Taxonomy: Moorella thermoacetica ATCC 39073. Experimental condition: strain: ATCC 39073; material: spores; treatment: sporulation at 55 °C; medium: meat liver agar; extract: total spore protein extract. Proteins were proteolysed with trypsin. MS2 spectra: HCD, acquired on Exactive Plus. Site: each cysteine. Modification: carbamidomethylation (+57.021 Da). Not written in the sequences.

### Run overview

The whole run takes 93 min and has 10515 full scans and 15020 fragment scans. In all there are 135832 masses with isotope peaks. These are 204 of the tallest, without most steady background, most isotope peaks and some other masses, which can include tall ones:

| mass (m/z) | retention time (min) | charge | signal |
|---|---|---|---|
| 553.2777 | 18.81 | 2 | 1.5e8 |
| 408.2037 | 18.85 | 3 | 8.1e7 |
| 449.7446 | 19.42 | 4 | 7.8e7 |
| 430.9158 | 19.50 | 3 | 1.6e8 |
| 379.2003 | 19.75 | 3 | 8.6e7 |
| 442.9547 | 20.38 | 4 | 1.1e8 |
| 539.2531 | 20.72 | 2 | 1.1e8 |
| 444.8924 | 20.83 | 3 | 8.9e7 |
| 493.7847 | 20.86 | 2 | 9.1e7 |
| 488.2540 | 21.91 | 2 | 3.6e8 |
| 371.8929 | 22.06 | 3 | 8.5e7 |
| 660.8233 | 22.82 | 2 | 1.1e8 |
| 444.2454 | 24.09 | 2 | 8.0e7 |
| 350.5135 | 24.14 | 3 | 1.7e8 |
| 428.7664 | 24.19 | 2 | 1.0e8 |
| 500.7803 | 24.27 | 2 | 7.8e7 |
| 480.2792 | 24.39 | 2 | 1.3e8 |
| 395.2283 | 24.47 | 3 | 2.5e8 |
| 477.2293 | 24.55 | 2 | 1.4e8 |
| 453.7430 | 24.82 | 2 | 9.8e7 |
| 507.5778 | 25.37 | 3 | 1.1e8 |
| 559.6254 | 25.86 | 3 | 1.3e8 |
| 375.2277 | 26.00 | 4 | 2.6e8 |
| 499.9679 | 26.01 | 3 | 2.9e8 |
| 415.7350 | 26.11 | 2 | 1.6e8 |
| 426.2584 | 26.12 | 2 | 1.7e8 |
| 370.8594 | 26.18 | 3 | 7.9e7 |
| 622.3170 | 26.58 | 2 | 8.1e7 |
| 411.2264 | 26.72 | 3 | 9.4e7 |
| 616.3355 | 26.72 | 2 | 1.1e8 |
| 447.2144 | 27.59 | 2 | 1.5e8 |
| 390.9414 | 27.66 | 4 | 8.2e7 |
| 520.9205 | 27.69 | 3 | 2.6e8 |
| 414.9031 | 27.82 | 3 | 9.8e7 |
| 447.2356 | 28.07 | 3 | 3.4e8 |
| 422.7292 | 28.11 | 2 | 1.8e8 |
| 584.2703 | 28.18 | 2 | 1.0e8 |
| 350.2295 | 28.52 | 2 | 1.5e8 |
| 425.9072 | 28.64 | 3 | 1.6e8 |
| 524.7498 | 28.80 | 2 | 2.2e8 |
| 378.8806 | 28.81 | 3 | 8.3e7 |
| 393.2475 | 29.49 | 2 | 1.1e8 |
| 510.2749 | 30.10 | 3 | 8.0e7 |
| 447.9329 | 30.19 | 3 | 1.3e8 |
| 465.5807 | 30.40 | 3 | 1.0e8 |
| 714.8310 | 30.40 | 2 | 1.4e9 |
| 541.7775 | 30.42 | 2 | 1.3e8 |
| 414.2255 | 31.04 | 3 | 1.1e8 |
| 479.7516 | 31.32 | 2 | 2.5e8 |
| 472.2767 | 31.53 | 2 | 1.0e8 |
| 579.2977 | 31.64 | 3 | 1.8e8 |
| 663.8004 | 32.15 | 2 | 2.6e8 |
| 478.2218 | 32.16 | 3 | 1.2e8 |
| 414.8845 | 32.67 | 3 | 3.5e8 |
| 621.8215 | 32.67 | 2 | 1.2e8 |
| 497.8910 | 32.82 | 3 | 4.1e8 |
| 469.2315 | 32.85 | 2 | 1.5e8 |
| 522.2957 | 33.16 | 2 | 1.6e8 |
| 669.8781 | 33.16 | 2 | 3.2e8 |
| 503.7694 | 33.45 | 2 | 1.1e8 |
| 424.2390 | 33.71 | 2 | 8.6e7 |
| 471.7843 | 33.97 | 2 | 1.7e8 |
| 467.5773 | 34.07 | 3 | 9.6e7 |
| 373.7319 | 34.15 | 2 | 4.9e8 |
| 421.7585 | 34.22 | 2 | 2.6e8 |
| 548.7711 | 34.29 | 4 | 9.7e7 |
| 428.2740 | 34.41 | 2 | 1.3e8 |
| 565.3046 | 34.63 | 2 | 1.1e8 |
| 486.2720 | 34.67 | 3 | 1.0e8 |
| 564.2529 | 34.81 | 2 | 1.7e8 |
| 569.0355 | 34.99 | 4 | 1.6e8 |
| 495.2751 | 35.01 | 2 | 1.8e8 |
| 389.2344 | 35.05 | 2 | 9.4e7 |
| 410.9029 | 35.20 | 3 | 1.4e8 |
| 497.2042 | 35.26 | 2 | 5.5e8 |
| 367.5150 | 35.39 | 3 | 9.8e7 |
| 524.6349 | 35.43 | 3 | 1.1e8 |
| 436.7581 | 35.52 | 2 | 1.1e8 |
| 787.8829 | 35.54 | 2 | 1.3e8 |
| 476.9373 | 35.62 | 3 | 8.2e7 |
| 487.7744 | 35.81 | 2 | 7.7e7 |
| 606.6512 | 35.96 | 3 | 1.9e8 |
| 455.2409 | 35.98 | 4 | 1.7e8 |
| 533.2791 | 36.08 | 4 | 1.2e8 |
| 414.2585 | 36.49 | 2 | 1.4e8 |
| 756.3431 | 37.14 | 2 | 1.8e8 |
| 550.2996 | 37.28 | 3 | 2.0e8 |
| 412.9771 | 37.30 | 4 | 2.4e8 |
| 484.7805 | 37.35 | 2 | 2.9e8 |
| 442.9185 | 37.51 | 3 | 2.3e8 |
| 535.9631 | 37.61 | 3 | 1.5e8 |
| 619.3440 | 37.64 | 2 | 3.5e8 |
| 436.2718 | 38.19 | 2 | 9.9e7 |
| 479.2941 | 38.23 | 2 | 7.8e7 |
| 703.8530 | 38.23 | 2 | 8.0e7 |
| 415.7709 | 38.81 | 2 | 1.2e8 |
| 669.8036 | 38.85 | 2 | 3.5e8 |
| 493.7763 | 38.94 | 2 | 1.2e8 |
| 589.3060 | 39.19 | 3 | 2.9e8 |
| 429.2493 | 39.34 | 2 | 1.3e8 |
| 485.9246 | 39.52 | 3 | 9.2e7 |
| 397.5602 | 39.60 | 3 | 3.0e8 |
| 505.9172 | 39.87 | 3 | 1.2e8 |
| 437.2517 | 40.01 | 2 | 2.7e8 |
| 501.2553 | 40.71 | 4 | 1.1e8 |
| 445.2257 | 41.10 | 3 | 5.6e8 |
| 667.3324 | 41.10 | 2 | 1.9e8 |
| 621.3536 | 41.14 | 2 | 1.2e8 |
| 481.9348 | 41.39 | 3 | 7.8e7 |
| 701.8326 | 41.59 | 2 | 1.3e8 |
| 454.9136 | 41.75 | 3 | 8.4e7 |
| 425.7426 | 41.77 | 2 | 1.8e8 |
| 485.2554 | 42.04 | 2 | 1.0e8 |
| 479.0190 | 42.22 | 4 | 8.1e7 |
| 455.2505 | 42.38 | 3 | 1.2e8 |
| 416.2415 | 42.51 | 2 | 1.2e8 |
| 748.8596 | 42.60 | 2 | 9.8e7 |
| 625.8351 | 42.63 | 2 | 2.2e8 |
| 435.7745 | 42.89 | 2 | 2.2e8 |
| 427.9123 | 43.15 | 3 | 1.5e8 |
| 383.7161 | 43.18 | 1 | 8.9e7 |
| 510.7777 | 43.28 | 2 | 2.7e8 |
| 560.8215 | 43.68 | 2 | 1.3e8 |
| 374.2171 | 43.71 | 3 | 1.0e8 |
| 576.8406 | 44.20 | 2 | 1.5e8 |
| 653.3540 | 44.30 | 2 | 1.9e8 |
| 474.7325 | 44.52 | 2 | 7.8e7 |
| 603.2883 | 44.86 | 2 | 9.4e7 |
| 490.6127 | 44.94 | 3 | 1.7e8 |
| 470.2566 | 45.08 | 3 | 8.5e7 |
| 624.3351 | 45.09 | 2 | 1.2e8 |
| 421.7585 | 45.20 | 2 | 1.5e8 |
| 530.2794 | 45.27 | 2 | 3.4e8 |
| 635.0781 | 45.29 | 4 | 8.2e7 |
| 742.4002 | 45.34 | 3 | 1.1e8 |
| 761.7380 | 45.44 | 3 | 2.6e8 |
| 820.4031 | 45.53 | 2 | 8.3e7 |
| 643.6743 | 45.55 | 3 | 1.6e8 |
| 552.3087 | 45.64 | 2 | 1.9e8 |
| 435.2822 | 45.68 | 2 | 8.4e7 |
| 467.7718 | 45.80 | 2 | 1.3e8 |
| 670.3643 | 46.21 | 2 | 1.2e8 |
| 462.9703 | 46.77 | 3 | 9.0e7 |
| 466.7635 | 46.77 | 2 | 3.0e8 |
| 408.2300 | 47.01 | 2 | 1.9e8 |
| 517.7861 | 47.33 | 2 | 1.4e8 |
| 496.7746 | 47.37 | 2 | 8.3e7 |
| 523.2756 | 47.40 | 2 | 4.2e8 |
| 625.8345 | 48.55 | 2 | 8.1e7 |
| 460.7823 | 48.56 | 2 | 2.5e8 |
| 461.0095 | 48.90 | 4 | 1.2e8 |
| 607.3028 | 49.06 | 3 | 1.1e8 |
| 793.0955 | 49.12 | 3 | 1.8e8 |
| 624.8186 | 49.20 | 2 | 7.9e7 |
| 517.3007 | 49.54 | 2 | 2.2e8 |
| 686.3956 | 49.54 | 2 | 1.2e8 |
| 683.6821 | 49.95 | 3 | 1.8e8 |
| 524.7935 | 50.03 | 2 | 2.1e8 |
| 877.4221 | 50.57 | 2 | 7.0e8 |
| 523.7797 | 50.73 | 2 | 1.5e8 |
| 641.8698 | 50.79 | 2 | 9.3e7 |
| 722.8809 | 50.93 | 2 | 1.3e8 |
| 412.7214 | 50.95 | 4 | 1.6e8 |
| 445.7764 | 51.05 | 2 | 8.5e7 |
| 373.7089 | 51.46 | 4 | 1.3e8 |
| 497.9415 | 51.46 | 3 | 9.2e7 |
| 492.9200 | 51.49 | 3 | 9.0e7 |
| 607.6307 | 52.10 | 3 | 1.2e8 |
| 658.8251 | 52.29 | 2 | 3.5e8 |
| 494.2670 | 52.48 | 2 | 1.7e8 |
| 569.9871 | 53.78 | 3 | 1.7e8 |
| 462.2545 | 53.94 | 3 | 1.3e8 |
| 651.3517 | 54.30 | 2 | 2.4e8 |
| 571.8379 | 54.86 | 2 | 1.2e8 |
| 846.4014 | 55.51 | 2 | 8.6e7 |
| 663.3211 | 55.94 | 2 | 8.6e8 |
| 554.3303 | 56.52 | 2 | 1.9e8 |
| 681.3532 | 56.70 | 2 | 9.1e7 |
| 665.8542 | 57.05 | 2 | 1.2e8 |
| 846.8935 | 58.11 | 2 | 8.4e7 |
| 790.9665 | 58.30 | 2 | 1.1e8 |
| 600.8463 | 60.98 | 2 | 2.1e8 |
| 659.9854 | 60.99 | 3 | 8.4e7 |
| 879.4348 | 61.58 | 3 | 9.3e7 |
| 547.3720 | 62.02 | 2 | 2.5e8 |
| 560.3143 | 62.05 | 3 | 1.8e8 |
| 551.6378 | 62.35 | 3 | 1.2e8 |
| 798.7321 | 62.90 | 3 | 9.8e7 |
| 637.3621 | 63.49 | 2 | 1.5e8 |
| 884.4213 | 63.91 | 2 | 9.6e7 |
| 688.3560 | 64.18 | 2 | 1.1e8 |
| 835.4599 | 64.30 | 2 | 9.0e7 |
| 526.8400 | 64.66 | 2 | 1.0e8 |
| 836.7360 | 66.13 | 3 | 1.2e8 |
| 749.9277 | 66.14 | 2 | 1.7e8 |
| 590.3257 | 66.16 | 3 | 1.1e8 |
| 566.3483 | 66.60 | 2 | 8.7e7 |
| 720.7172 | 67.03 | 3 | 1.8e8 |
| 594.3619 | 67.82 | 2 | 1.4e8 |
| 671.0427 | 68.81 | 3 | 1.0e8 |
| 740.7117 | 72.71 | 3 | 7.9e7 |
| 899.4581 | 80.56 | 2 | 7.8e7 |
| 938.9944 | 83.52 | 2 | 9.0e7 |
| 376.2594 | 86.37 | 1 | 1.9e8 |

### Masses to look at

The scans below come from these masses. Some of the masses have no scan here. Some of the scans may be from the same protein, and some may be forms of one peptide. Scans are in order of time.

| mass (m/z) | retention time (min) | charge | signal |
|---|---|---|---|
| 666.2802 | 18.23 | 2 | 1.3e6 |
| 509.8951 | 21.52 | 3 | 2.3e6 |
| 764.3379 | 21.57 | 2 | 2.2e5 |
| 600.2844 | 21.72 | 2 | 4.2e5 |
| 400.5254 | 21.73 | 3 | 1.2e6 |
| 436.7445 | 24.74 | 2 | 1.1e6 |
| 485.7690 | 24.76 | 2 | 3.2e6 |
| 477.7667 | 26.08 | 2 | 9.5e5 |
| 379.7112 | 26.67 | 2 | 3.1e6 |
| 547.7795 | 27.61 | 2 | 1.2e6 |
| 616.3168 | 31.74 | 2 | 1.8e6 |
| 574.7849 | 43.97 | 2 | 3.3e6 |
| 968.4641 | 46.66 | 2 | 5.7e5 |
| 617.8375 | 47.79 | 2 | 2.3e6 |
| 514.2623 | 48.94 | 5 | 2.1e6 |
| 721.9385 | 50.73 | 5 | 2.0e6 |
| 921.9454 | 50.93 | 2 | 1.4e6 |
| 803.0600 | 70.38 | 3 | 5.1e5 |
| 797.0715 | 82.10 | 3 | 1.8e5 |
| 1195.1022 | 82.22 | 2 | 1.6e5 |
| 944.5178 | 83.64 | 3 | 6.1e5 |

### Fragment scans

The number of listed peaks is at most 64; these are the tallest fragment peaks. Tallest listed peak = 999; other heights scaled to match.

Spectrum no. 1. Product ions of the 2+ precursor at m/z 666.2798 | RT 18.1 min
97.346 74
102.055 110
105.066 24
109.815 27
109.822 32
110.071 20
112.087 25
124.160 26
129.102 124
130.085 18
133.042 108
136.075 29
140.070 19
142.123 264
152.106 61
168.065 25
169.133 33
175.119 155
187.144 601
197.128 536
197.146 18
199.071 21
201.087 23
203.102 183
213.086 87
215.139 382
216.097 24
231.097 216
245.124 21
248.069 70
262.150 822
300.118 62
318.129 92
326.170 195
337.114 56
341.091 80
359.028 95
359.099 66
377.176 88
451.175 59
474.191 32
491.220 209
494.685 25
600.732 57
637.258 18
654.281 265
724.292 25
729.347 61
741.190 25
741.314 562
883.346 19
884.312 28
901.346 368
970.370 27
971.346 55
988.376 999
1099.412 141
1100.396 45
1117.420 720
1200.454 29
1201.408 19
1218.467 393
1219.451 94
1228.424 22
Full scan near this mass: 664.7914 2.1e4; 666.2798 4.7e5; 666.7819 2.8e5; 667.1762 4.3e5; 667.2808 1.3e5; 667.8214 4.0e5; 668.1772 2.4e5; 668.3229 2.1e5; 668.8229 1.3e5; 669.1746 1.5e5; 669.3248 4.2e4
Possible sequences:
1. ITESCSYNDSR, 99%
Ion assignments:
175.12: y1+
262.15: y2+
377.18: y3+
491.22: y4+
654.28: y5+
741.31: y6+
901.35: y7+
451.18: y7++
988.38: y8+
1117.42: y9+
1218.47: y10+
215.14: b2+
245.12: y2-NH3+
474.19: y4-NH3+
637.26: y5-NH3+
724.29: y6-NH3+
884.31: y7-NH3+
970.37: y8-H2O+
971.35: y8-NH3+
1099.41: y9-H2O+
1100.40: y9-NH3+
1200.45: y10-H2O+
600.73: y10-H2O++
197.13: b2-H2O+
326.17: b3-H2O+
187.14: a2+
203.10: int(TE-CO)
213.09: int(TE-H2O)
231.10: int(TE)
248.07: int(SC)
300.12: int(TES-H2O)
318.13: int(TES)
102.06: imm E
112.09: imm R-NH3
133.04: imm C(cam)
136.08: imm Y

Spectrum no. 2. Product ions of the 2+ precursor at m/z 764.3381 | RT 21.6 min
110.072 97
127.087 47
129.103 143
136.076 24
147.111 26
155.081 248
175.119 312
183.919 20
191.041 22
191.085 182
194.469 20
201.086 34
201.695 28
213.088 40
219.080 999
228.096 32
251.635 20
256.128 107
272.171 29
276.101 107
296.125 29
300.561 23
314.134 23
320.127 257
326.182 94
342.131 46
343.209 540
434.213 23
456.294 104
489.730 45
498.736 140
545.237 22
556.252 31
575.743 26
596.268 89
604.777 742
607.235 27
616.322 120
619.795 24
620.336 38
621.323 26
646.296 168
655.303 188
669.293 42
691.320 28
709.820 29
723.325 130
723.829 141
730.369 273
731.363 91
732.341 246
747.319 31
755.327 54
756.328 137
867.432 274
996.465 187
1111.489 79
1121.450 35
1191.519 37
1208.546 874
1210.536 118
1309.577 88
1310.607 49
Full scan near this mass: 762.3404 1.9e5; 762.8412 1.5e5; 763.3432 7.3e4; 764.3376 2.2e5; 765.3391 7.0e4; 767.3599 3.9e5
Possible sequences:
1. M(ox)ATPDEHNCLPAR, 99%
Ion assignments:
175.12: y1+
343.21: y3+
456.29: y4+
616.32: y5+
730.37: y6+
867.43: y7+
434.21: y7++
996.47: y8+
498.74: y8++
1111.49: y9+
556.25: y9++
1208.55: y10+
604.78: y10++
1309.58: y11+
655.30: y11++
219.08: b2+
320.13: b3+
326.18: y3-NH3+
489.73: y8-H2O++
1191.52: y10-NH3+
596.27: y10-NH3++
646.30: y11-H2O++
155.08: b2-CH4SO+
256.13: b3-CH4SO+
191.09: a2+
732.34: precursor-CH4SO++
755.33: precursor-H2O++
213.09: int(PD)
296.13: int(TPD-H2O)
314.13: int(TPD)
342.13: int(PDE)
110.07: imm H

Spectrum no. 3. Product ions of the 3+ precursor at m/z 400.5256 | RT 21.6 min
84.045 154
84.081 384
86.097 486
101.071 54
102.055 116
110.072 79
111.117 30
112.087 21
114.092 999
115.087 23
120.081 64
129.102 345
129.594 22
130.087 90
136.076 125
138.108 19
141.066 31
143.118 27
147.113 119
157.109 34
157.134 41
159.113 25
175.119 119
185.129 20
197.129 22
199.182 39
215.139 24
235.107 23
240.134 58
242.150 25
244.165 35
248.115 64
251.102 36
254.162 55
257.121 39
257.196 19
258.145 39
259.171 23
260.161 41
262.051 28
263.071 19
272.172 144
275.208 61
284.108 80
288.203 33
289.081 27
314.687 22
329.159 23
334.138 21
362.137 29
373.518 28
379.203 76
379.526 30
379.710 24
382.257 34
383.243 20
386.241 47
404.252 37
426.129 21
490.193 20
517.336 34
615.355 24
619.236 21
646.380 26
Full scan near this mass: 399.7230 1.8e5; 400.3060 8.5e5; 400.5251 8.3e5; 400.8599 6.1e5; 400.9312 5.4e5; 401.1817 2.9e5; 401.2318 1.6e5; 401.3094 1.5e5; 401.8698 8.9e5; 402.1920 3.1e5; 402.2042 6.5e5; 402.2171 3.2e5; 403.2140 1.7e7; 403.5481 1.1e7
Possible sequences:
1. M(ox)DYQELEKK, 99%
Ion assignments:
147.11: y1+
275.21: y2+
138.11: y2++
404.25: y3+
517.34: y4+
259.17: y4++
646.38: y5+
263.07: b2+
426.13: b3+
129.10: y1-H2O+
130.09: y1-NH3+
257.20: y2-H2O+
129.59: y2-NH3++
386.24: y3-H2O+
314.69: y5-H2O++
379.20: y6-NH3++
362.14: b3-CH4SO+
490.19: b4-CH4SO+
619.24: b5-CH4SO+
84.05: imm E-H2O
84.08: imm K-NH3
86.10: imm L/I
101.07: imm Q
102.06: imm E
136.08: imm Y

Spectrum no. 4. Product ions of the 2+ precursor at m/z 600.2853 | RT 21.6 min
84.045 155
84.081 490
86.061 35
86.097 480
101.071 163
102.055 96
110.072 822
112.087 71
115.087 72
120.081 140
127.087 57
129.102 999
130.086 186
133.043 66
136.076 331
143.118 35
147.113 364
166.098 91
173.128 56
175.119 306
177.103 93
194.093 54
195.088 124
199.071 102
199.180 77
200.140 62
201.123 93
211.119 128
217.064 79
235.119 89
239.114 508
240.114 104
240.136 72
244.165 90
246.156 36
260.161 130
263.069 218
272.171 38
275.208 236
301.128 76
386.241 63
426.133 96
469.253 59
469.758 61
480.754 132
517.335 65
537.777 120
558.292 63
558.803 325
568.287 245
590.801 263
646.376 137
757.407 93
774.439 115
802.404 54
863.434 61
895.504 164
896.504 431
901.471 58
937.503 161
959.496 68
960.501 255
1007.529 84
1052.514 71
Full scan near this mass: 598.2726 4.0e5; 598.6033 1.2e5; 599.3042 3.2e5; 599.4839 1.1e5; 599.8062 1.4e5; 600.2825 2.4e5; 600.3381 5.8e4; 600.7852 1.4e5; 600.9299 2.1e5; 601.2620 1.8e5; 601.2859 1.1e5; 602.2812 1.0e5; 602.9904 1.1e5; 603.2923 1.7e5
Same neutral mass as scan 3, in a different charge state and at about the same time. Shared peaks include scan 3's b2+, b3+, y1+, y2+, y4+ and y5+.
Possible sequences:
1. M(ox)DYQELEKK, 99%
Ion assignments:
147.11: y1+
275.21: y2+
517.34: y4+
646.38: y5+
774.44: y6+
937.50: y7+
469.25: y7++
263.07: b2+
426.13: b3+
129.10: y1-H2O+
130.09: y1-NH3+
386.24: y3-H2O+
757.41: y6-NH3+
199.07: b2-CH4SO+
568.29: precursor-CH4SO++
84.05: imm E-H2O
84.08: imm K-NH3
86.10: imm L/I
101.07: imm Q
102.06: imm E
136.08: imm Y
469.76: y7++ iso1

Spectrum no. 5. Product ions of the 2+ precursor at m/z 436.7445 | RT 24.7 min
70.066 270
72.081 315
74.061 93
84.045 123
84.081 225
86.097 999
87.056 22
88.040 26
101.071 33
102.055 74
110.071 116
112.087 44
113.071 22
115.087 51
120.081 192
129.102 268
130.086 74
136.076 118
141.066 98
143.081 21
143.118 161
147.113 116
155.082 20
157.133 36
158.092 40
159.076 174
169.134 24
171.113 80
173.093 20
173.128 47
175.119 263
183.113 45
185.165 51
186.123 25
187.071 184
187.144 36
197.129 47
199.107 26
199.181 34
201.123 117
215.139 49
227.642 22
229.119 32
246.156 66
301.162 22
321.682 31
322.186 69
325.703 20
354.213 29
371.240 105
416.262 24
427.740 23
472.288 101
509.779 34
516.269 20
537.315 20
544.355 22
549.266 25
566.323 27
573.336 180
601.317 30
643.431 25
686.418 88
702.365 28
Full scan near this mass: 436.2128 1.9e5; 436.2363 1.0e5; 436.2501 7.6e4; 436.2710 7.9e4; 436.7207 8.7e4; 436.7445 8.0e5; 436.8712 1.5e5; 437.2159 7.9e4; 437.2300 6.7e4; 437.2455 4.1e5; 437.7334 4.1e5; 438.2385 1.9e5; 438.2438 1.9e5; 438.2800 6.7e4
Possible sequences:
1. GELTTPVR, 99%
Ion assignments:
175.12: y1+
371.24: y3+
472.29: y4+
573.34: y5+
686.42: y6+
187.07: b2+
158.09: y1-NH3+
354.21: y3-NH3+
227.64: y4-H2O++
159.08: a2+
427.74: precursor-H2O++
169.13: int(PV-CO)
171.11: int(TP-CO)
187.14: int(LT-CO)
197.13: int(PV)
199.11: int(TP)
215.14: int(LT)
70.07: imm P
72.08: imm V
74.06: imm T
84.05: imm E-H2O
86.10: imm L/I
102.06: imm E
112.09: imm R-NH3

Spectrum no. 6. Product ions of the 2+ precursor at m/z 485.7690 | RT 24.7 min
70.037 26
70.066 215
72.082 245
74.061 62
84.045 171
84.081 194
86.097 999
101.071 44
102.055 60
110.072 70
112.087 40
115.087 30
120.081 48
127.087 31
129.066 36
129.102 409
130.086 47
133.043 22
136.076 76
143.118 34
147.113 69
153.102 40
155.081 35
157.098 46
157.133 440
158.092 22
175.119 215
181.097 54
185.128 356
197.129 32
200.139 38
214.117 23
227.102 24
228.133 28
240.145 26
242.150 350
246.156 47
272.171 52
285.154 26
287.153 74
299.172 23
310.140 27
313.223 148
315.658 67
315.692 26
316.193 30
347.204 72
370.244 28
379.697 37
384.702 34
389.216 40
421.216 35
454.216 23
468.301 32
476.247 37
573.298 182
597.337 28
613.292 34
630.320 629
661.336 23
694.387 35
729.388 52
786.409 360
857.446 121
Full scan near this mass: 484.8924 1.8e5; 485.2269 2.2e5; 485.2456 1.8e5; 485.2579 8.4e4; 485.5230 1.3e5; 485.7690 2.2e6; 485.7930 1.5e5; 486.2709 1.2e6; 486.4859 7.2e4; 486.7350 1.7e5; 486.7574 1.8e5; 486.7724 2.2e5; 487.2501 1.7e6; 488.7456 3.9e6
Possible sequences:
1. LAGVGPETAR, 99%
Ion assignments:
175.12: y1+
246.16: y2+
347.20: y3+
476.25: y4+
573.30: y5+
287.15: y5++
630.32: y6+
729.39: y7+
786.41: y8+
857.45: y9+
185.13: b2+
242.15: b3+
158.09: y1-NH3+
613.29: y6-NH3+
384.70: y8-H2O++
157.13: a2+
101.07: int(AG-CO)
127.09: int(GP-CO)
129.07: int(AG)
129.10: int(GV-CO)
155.08: int(GP)
157.10: int(GV)
214.12: int(GVG)
227.10: int(PE)
228.13: int(AGV)
285.15: int(AGVG)
70.07: imm P
72.08: imm V
74.06: imm T
84.05: imm E-H2O
86.10: imm L/I
102.06: imm E
112.09: imm R-NH3

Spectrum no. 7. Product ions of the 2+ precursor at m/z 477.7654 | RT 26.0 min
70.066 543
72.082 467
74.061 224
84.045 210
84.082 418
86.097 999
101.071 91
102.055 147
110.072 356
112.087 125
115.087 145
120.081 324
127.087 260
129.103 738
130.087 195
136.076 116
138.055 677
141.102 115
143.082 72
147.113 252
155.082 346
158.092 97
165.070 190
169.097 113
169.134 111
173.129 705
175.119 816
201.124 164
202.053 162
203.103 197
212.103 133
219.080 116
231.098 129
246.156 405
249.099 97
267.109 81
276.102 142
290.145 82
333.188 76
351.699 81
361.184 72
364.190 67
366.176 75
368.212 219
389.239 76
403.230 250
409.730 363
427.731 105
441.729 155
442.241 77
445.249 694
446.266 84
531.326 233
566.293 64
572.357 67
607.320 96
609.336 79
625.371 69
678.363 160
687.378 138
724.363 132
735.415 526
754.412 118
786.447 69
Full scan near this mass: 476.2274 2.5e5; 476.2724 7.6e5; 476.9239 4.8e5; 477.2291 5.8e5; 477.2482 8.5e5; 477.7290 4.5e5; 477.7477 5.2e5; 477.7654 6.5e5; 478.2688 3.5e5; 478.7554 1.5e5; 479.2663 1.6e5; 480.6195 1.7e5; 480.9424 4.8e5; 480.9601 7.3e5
Possible sequences:
1. SLEHVLEK, 98%
Ion assignments:
147.11: y1+
389.24: y3+
625.37: y5+
754.41: y6+
201.12: b2+
566.29: b5+
129.10: y1-H2O+
130.09: y1-NH3+
173.13: a2+
366.18: int(EHV)
72.08: imm V
84.05: imm E-H2O
84.08: imm K-NH3
86.10: imm L/I
102.06: imm E
110.07: imm H

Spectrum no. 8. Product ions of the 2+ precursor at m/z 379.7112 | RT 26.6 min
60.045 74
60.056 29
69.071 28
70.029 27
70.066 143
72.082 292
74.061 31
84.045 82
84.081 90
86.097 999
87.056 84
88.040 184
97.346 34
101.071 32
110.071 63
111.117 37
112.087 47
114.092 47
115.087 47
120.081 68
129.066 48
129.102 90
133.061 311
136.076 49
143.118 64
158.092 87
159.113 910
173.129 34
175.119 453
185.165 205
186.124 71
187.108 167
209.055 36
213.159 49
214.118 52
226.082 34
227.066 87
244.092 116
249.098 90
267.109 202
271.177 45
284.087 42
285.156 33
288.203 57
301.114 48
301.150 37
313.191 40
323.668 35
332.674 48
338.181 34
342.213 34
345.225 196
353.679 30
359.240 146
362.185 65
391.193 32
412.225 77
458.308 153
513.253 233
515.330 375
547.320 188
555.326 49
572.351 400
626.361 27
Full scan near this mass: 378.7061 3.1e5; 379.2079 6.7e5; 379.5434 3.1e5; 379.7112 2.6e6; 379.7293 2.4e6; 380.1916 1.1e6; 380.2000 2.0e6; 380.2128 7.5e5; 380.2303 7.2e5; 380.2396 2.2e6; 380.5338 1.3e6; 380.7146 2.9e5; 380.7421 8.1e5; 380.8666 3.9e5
Possible sequences:
1. DQGLGLR, 99%
Ion assignments:
175.12: y1+
288.20: y2+
345.23: y3+
458.31: y4+
515.33: y5+
244.09: b2+
301.11: b3+
158.09: y1-NH3+
271.18: y2-NH3+
626.36: y6-NH3+
226.08: b2-H2O+
227.07: b2-NH3+
284.09: b3-NH3+
88.04: a1+
84.05: imm Q-NH3
86.10: imm L/I
101.07: imm Q
112.09: imm R-NH3

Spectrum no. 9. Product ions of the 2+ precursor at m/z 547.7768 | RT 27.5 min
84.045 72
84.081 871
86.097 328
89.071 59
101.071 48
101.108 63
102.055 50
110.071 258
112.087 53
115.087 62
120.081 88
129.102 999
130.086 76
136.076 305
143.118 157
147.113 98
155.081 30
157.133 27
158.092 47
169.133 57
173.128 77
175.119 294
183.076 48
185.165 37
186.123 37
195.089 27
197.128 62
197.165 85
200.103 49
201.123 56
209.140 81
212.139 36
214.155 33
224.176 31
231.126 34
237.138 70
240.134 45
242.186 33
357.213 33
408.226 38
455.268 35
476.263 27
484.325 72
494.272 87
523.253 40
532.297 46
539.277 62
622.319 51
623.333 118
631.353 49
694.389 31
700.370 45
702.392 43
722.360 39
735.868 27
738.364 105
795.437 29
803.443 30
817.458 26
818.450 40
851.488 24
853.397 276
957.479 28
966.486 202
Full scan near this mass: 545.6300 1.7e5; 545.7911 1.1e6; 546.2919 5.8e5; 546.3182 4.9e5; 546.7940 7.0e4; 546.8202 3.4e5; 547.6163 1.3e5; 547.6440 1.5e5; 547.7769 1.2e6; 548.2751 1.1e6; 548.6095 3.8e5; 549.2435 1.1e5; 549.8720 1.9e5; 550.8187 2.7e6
Possible sequences:
1. KLDDEAFTR, 95%
Ion assignments:
175.12: y1+
494.27: y4+
242.19: b2+
357.21: b3+
158.09: y1-NH3+
476.26: y4-H2O+
224.18: b2-H2O+
101.11: a1+
84.05: imm E-H2O
84.08: imm K-NH3
86.10: imm L/I
102.06: imm E
112.09: imm R-NH3
120.08: imm F

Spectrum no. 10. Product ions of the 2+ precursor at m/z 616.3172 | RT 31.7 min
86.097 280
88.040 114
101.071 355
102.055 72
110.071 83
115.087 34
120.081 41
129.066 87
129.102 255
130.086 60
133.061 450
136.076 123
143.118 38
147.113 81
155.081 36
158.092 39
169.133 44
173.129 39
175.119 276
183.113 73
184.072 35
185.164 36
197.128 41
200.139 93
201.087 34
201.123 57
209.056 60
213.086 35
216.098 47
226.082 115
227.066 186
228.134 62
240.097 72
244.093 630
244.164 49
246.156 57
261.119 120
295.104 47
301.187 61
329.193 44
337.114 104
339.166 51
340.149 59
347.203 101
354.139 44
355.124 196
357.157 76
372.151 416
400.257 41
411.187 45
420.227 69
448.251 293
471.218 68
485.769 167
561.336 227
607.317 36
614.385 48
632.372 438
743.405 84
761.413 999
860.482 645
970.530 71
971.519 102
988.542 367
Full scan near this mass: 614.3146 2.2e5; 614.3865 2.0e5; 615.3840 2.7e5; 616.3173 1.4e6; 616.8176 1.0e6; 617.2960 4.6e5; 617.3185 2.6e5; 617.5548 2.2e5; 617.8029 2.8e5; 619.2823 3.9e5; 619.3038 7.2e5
Possible sequences:
1. DQQVEALTTAR, 99%
Ion assignments:
175.12: y1+
246.16: y2+
347.20: y3+
448.25: y4+
561.34: y5+
632.37: y6+
761.41: y7+
860.48: y8+
988.54: y9+
244.09: b2+
372.15: b3+
471.22: b4+
158.09: y1-NH3+
329.19: y3-H2O+
743.41: y7-H2O+
970.53: y9-H2O+
971.52: y9-NH3+
485.77: y9-H2O++
226.08: b2-H2O+
227.07: b2-NH3+
354.14: b3-H2O+
355.12: b3-NH3+
88.04: a1+
216.10: a2+
607.32: precursor-H2O++
200.14: int(QV-CO)
201.09: int(EA)
228.13: int(QV)
86.10: imm L/I
101.07: imm Q
102.06: imm E

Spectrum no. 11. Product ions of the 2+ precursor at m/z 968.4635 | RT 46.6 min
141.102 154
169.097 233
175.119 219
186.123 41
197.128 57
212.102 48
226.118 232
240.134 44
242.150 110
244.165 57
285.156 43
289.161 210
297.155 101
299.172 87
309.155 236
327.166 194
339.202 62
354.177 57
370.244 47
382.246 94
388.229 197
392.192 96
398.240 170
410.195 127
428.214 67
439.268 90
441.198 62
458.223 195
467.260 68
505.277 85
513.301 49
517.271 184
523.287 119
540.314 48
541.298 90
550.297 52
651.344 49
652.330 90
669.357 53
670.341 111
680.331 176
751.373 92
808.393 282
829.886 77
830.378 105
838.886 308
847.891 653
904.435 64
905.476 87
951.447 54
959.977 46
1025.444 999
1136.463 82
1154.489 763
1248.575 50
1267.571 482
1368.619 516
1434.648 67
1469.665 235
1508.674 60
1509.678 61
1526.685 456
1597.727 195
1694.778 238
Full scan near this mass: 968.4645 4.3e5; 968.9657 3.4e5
Possible sequences:
1. AGLPAGTTLEGCGAYEVNR, 99%
Ion assignments:
175.12: y1+
289.16: y2+
388.23: y3+
517.27: y4+
680.33: y5+
751.37: y6+
808.39: y7+
1025.44: y9+
1154.49: y10+
1267.57: y11+
1368.62: y12+
1469.67: y13+
1526.69: y14+
1597.73: y15+
1694.78: y16+
847.89: y16++
904.44: y17++
242.15: b3+
339.20: b4+
467.26: b6+
669.36: b8+
1508.67: y14-H2O+
838.89: y16-H2O++
550.30: b7-H2O+
651.34: b8-H2O+
439.27: a6+
141.10: int(PA-CO)
169.10: int(PA)
226.12: int(PAG)
327.17: int(PAGT)
428.21: int(PAGTT)
541.30: int(PAGTTL)
1509.68: y14-H2O+ iso1

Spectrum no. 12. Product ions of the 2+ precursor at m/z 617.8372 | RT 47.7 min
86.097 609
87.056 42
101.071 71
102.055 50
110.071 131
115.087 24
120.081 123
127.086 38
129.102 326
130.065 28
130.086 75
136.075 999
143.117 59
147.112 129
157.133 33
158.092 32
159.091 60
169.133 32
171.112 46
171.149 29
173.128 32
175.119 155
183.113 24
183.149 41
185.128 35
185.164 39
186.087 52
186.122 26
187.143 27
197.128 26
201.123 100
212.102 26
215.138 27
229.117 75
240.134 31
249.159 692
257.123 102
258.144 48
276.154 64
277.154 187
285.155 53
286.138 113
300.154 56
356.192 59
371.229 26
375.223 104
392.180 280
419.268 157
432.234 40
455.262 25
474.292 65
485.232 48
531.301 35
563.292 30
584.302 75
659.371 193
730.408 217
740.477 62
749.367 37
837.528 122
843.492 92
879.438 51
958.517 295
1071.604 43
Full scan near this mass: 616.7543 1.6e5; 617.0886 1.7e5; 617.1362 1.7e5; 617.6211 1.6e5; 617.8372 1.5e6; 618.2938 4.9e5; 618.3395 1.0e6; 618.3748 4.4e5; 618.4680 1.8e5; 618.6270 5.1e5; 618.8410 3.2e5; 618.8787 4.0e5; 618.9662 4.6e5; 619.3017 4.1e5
Possible sequences:
1. YLDLAGQVVEK, 99%
Ion assignments:
147.11: y1+
276.15: y2+
375.22: y3+
474.29: y4+
659.37: y6+
730.41: y7+
843.49: y8+
958.52: y9+
1071.60: y10+
277.15: b2+
392.18: b3+
129.10: y1-H2O+
130.09: y1-NH3+
258.14: y2-H2O+
249.16: a2+
157.13: int(LA-CO)
158.09: int(GQ-CO)
185.13: int(LA)
186.09: int(GQ)
201.12: int(LD-CO)
229.12: int(LD)
257.12: int(AGQ)
285.16: int(GQV)
300.15: int(DLA)
356.19: int(AGQV)
86.10: imm L/I
101.07: imm Q
102.06: imm E
136.08: imm Y

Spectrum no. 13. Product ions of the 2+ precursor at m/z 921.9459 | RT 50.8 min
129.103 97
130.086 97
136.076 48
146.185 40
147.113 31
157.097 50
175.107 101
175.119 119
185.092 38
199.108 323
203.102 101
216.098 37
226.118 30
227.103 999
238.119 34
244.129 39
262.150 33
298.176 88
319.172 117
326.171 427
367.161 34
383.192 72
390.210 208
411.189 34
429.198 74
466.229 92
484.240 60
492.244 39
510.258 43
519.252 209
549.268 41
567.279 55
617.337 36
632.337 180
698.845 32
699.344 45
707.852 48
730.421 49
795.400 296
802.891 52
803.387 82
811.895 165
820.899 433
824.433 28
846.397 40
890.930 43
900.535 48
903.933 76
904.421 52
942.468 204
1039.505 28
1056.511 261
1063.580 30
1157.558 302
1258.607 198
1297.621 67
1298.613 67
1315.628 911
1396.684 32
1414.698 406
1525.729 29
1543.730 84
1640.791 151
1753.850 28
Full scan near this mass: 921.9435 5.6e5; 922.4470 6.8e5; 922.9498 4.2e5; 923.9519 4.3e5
Possible sequences:
1. TTPEVGTTNFYIEAGSR, 99%
Ion assignments:
175.12: y1+
262.15: y2+
319.17: y3+
390.21: y4+
519.25: y5+
632.34: y6+
795.40: y7+
942.47: y8+
1056.51: y9+
1157.56: y10+
1258.61: y11+
1315.63: y12+
1414.70: y13+
707.85: y13++
1543.73: y14+
1640.79: y15+
820.90: y15++
203.10: b2+
429.20: b4+
1297.62: y12-H2O+
1298.61: y12-NH3+
1396.68: y13-H2O+
698.85: y13-H2O++
699.34: y13-NH3++
1525.73: y14-H2O+
811.90: y15-H2O++
185.09: b2-H2O+
411.19: b4-H2O+
510.26: b5-H2O+
567.28: b6-H2O+
175.11: a2+
129.10: int(VG-CO)
157.10: int(VG)
199.11: int(TP)
216.10: int(TN)
227.10: int(PE)
326.17: int(PEV)
383.19: int(PEVG)
484.24: int(PEVGT)
136.08: imm Y

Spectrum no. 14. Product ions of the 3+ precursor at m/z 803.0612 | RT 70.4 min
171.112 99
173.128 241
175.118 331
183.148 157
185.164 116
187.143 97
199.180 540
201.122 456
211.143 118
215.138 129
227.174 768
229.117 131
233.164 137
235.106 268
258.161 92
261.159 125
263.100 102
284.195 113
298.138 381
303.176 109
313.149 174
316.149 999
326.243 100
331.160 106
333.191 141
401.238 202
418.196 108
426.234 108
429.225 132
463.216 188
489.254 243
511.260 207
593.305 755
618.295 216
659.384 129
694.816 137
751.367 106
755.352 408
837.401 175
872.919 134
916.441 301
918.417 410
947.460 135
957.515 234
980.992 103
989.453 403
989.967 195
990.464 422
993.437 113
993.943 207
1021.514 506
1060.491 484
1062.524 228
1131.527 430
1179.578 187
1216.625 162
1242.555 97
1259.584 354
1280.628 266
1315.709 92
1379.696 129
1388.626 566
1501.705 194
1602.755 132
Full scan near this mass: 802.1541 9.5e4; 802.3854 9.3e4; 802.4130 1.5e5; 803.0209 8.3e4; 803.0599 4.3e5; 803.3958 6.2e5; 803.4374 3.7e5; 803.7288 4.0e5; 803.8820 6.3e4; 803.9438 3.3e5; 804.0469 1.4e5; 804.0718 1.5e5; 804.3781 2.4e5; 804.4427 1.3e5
Possible sequences: unassigned

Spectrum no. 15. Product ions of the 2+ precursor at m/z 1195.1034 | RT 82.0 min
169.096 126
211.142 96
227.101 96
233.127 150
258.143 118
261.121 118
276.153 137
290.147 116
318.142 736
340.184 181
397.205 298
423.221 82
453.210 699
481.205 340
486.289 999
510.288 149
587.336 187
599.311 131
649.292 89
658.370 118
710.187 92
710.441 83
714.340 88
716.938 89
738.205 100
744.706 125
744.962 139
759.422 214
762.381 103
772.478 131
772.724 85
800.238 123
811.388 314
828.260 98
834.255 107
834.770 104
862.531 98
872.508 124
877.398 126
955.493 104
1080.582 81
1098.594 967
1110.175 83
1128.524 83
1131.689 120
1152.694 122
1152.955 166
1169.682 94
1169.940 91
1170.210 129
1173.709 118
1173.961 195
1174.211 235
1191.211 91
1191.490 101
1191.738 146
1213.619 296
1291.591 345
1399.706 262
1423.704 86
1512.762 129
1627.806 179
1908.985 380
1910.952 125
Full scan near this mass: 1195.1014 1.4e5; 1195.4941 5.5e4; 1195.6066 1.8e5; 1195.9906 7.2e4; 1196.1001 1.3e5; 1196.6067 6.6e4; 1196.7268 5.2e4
Possible sequences:
1. YPGYPALDLWDPEITATPLEK, 99%
Ion assignments:
276.15: y2+
486.29: y4+
587.34: y5+
658.37: y6+
759.42: y7+
872.51: y8+
1098.59: y10+
1213.62: y11+
1399.71: y12+
1627.81: y14+
1908.99: y17+
261.12: b2+
318.14: b3+
481.21: b4+
649.29: b6+
762.38: b7+
877.40: b8+
1291.59: b11+
258.14: y2-H2O+
1080.58: y10-H2O+
233.13: a2+
290.15: a3+
453.21: a4+
169.10: int(PA)
211.14: int(PL)
227.10: int(PE)
340.18: int(PEI)
397.21: int(PALD)
510.29: int(PALDL)
599.31: int(PGYPAL)

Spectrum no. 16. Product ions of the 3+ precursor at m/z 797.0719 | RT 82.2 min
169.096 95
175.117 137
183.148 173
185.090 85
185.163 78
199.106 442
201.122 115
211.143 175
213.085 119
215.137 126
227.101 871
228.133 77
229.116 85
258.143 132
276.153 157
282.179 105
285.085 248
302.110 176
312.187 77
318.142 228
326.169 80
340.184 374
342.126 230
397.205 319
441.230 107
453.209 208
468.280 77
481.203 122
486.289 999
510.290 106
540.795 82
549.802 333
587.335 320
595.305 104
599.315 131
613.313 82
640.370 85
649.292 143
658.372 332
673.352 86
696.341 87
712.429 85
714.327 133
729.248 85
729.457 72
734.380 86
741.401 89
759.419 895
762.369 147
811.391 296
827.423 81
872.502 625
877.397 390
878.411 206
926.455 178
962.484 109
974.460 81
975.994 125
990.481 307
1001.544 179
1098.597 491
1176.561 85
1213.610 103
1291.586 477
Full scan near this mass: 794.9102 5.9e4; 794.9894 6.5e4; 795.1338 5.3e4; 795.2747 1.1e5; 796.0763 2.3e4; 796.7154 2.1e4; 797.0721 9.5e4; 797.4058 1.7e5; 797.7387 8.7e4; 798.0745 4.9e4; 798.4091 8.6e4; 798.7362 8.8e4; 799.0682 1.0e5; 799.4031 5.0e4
The same neutral mass as scan 15, at another charge and at about the same time. Shared peaks include scan 15's y2+, y4+, y5+, y6+, y7+, y8+, y10+ and y11+.
Possible sequences:
1. YPGYPALDLWDPEITATPLEK, 99%
Ion assignments:
276.15: y2+
486.29: y4+
587.34: y5+
658.37: y6+
759.42: y7+
872.50: y8+
1001.54: y9+
1098.60: y10+
549.80: y10++
1213.61: y11+
318.14: b3+
481.20: b4+
649.29: b6+
762.37: b7+
877.40: b8+
990.48: b9+
1176.56: b10+
1291.59: b11+
258.14: y2-H2O+
468.28: y4-H2O+
741.40: y7-H2O+
540.80: y10-H2O++
453.21: a4+
734.38: a7+
962.48: a9+
169.10: int(PA)
183.15: int(PL-CO)
185.09: int(DP-CO)
199.11: int(TP)
201.12: int(LD-CO)
211.14: int(PL)
213.09: int(DP)
215.14: int(IT)
227.10: int(PE)
229.12: int(LD)
282.18: int(PAL)
302.11: int(WD)
312.19: int(TPL)
340.18: int(PEI)
342.13: int(DPE)
397.21: int(PALD)
441.23: int(PEIT)
510.29: int(PALDL)
599.32: int(PGYPAL)
613.31: int(PEITAT)

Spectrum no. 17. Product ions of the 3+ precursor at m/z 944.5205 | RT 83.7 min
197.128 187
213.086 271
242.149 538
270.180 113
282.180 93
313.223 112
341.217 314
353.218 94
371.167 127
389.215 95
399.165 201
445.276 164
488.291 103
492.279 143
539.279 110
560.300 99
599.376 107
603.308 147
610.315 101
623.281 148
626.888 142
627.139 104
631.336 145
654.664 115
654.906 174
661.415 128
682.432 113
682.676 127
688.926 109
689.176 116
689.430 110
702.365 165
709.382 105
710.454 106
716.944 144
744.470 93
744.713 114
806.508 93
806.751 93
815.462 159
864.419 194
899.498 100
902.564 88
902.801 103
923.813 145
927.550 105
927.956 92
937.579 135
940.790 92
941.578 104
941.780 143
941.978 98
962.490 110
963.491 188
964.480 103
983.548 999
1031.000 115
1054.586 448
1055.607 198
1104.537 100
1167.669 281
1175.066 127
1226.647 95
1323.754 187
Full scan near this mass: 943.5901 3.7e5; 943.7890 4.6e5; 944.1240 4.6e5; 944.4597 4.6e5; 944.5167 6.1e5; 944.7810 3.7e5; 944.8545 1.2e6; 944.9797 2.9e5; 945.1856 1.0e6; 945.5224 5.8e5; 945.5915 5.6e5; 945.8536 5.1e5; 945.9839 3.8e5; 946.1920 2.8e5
Possible sequences:
1. AAVVFDPYVATNFLGVIAPALAADAVQK, 99%
Ion assignments:
445.28: y4+
560.30: y5+
631.34: y6+
702.37: y7+
815.46: y8+
983.55: y10+
492.28: y10++
1054.59: y11+
1167.67: y12+
1323.75: y14+
242.15: b3+
341.22: b4+
488.29: b5+
603.31: b6+
962.49: b9+
313.22: a4+
270.18: int(AVV)
282.18: int(IAP)
353.22: int(IAPA)
539.28: int(PALAAD)

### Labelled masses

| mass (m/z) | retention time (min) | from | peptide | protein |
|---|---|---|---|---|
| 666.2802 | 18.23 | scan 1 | ITESCSYNDSR | Peptidase U62, modulator of DNA gyrase (Q2RI89) |
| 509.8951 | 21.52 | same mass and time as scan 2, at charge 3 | M(ox)ATPDEHNCLPAR | Peptidase U62, modulator of DNA gyrase (Q2RI89) |
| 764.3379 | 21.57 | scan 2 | M(ox)ATPDEHNCLPAR | Peptidase U62, modulator of DNA gyrase (Q2RI89) |
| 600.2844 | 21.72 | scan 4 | M(ox)DYQELEKK | Peptidase U62, modulator of DNA gyrase (Q2RI89) |
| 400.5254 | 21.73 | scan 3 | M(ox)DYQELEKK | Peptidase U62, modulator of DNA gyrase (Q2RI89) |
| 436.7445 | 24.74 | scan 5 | GELTTPVR | Peptidase U62, modulator of DNA gyrase (Q2RI89) |
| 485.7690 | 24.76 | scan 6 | LAGVGPETAR | rqcH |
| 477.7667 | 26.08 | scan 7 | SLEHVLEK | rqcH |
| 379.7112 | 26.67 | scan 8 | DQGLGLR | Peptidase U62, modulator of DNA gyrase (Q2RI89) |
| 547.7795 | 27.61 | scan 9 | KLDDEAFTR | rqcH |
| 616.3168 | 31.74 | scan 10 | DQQVEALTTAR | Peptidase U62, modulator of DNA gyrase (Q2RI89) |
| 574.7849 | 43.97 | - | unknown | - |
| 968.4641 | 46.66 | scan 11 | AGLPAGTTLEGCGAYEVNR | rqcH |
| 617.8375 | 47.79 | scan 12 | YLDLAGQVVEK | Peptidase U62, modulator of DNA gyrase (Q2RI89) |
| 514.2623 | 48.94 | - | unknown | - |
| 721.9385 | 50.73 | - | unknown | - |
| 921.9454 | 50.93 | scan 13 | TTPEVGTTNFYIEAGSR | Peptidase U62, modulator of DNA gyrase (Q2RI89) |
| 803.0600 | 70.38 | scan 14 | unknown | - |
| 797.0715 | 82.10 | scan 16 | YPGYPALDLWDPEITATPLEK | Peptidase U62, modulator of DNA gyrase (Q2RI89) |
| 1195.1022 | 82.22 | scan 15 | YPGYPALDLWDPEITATPLEK | Peptidase U62, modulator of DNA gyrase (Q2RI89) |
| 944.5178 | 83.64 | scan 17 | AAVVFDPYVATNFLGVIAPALAADAVQK | Peptidase U62, modulator of DNA gyrase (Q2RI89) |

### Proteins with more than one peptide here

- Scans 1, 2, 3, 4, 5, 8, 10, 12, 13, 15, 16 and 17: 10 peptides of Peptidase U62, modulator of DNA gyrase (Moth_1541, Q2RI89). These scans cover residues 1-20, 44-61, 94-127, 148-158, 234-261, 342-358 and 401-408 of its 450 residues.
- Scans 6, 7, 9 and 11: 4 peptides of Rqc2 homolog RqcH (rqcH, Q2RK36). These scans cover residues 173-181, 200-209, 215-233 and 307-314 of its 584 residues.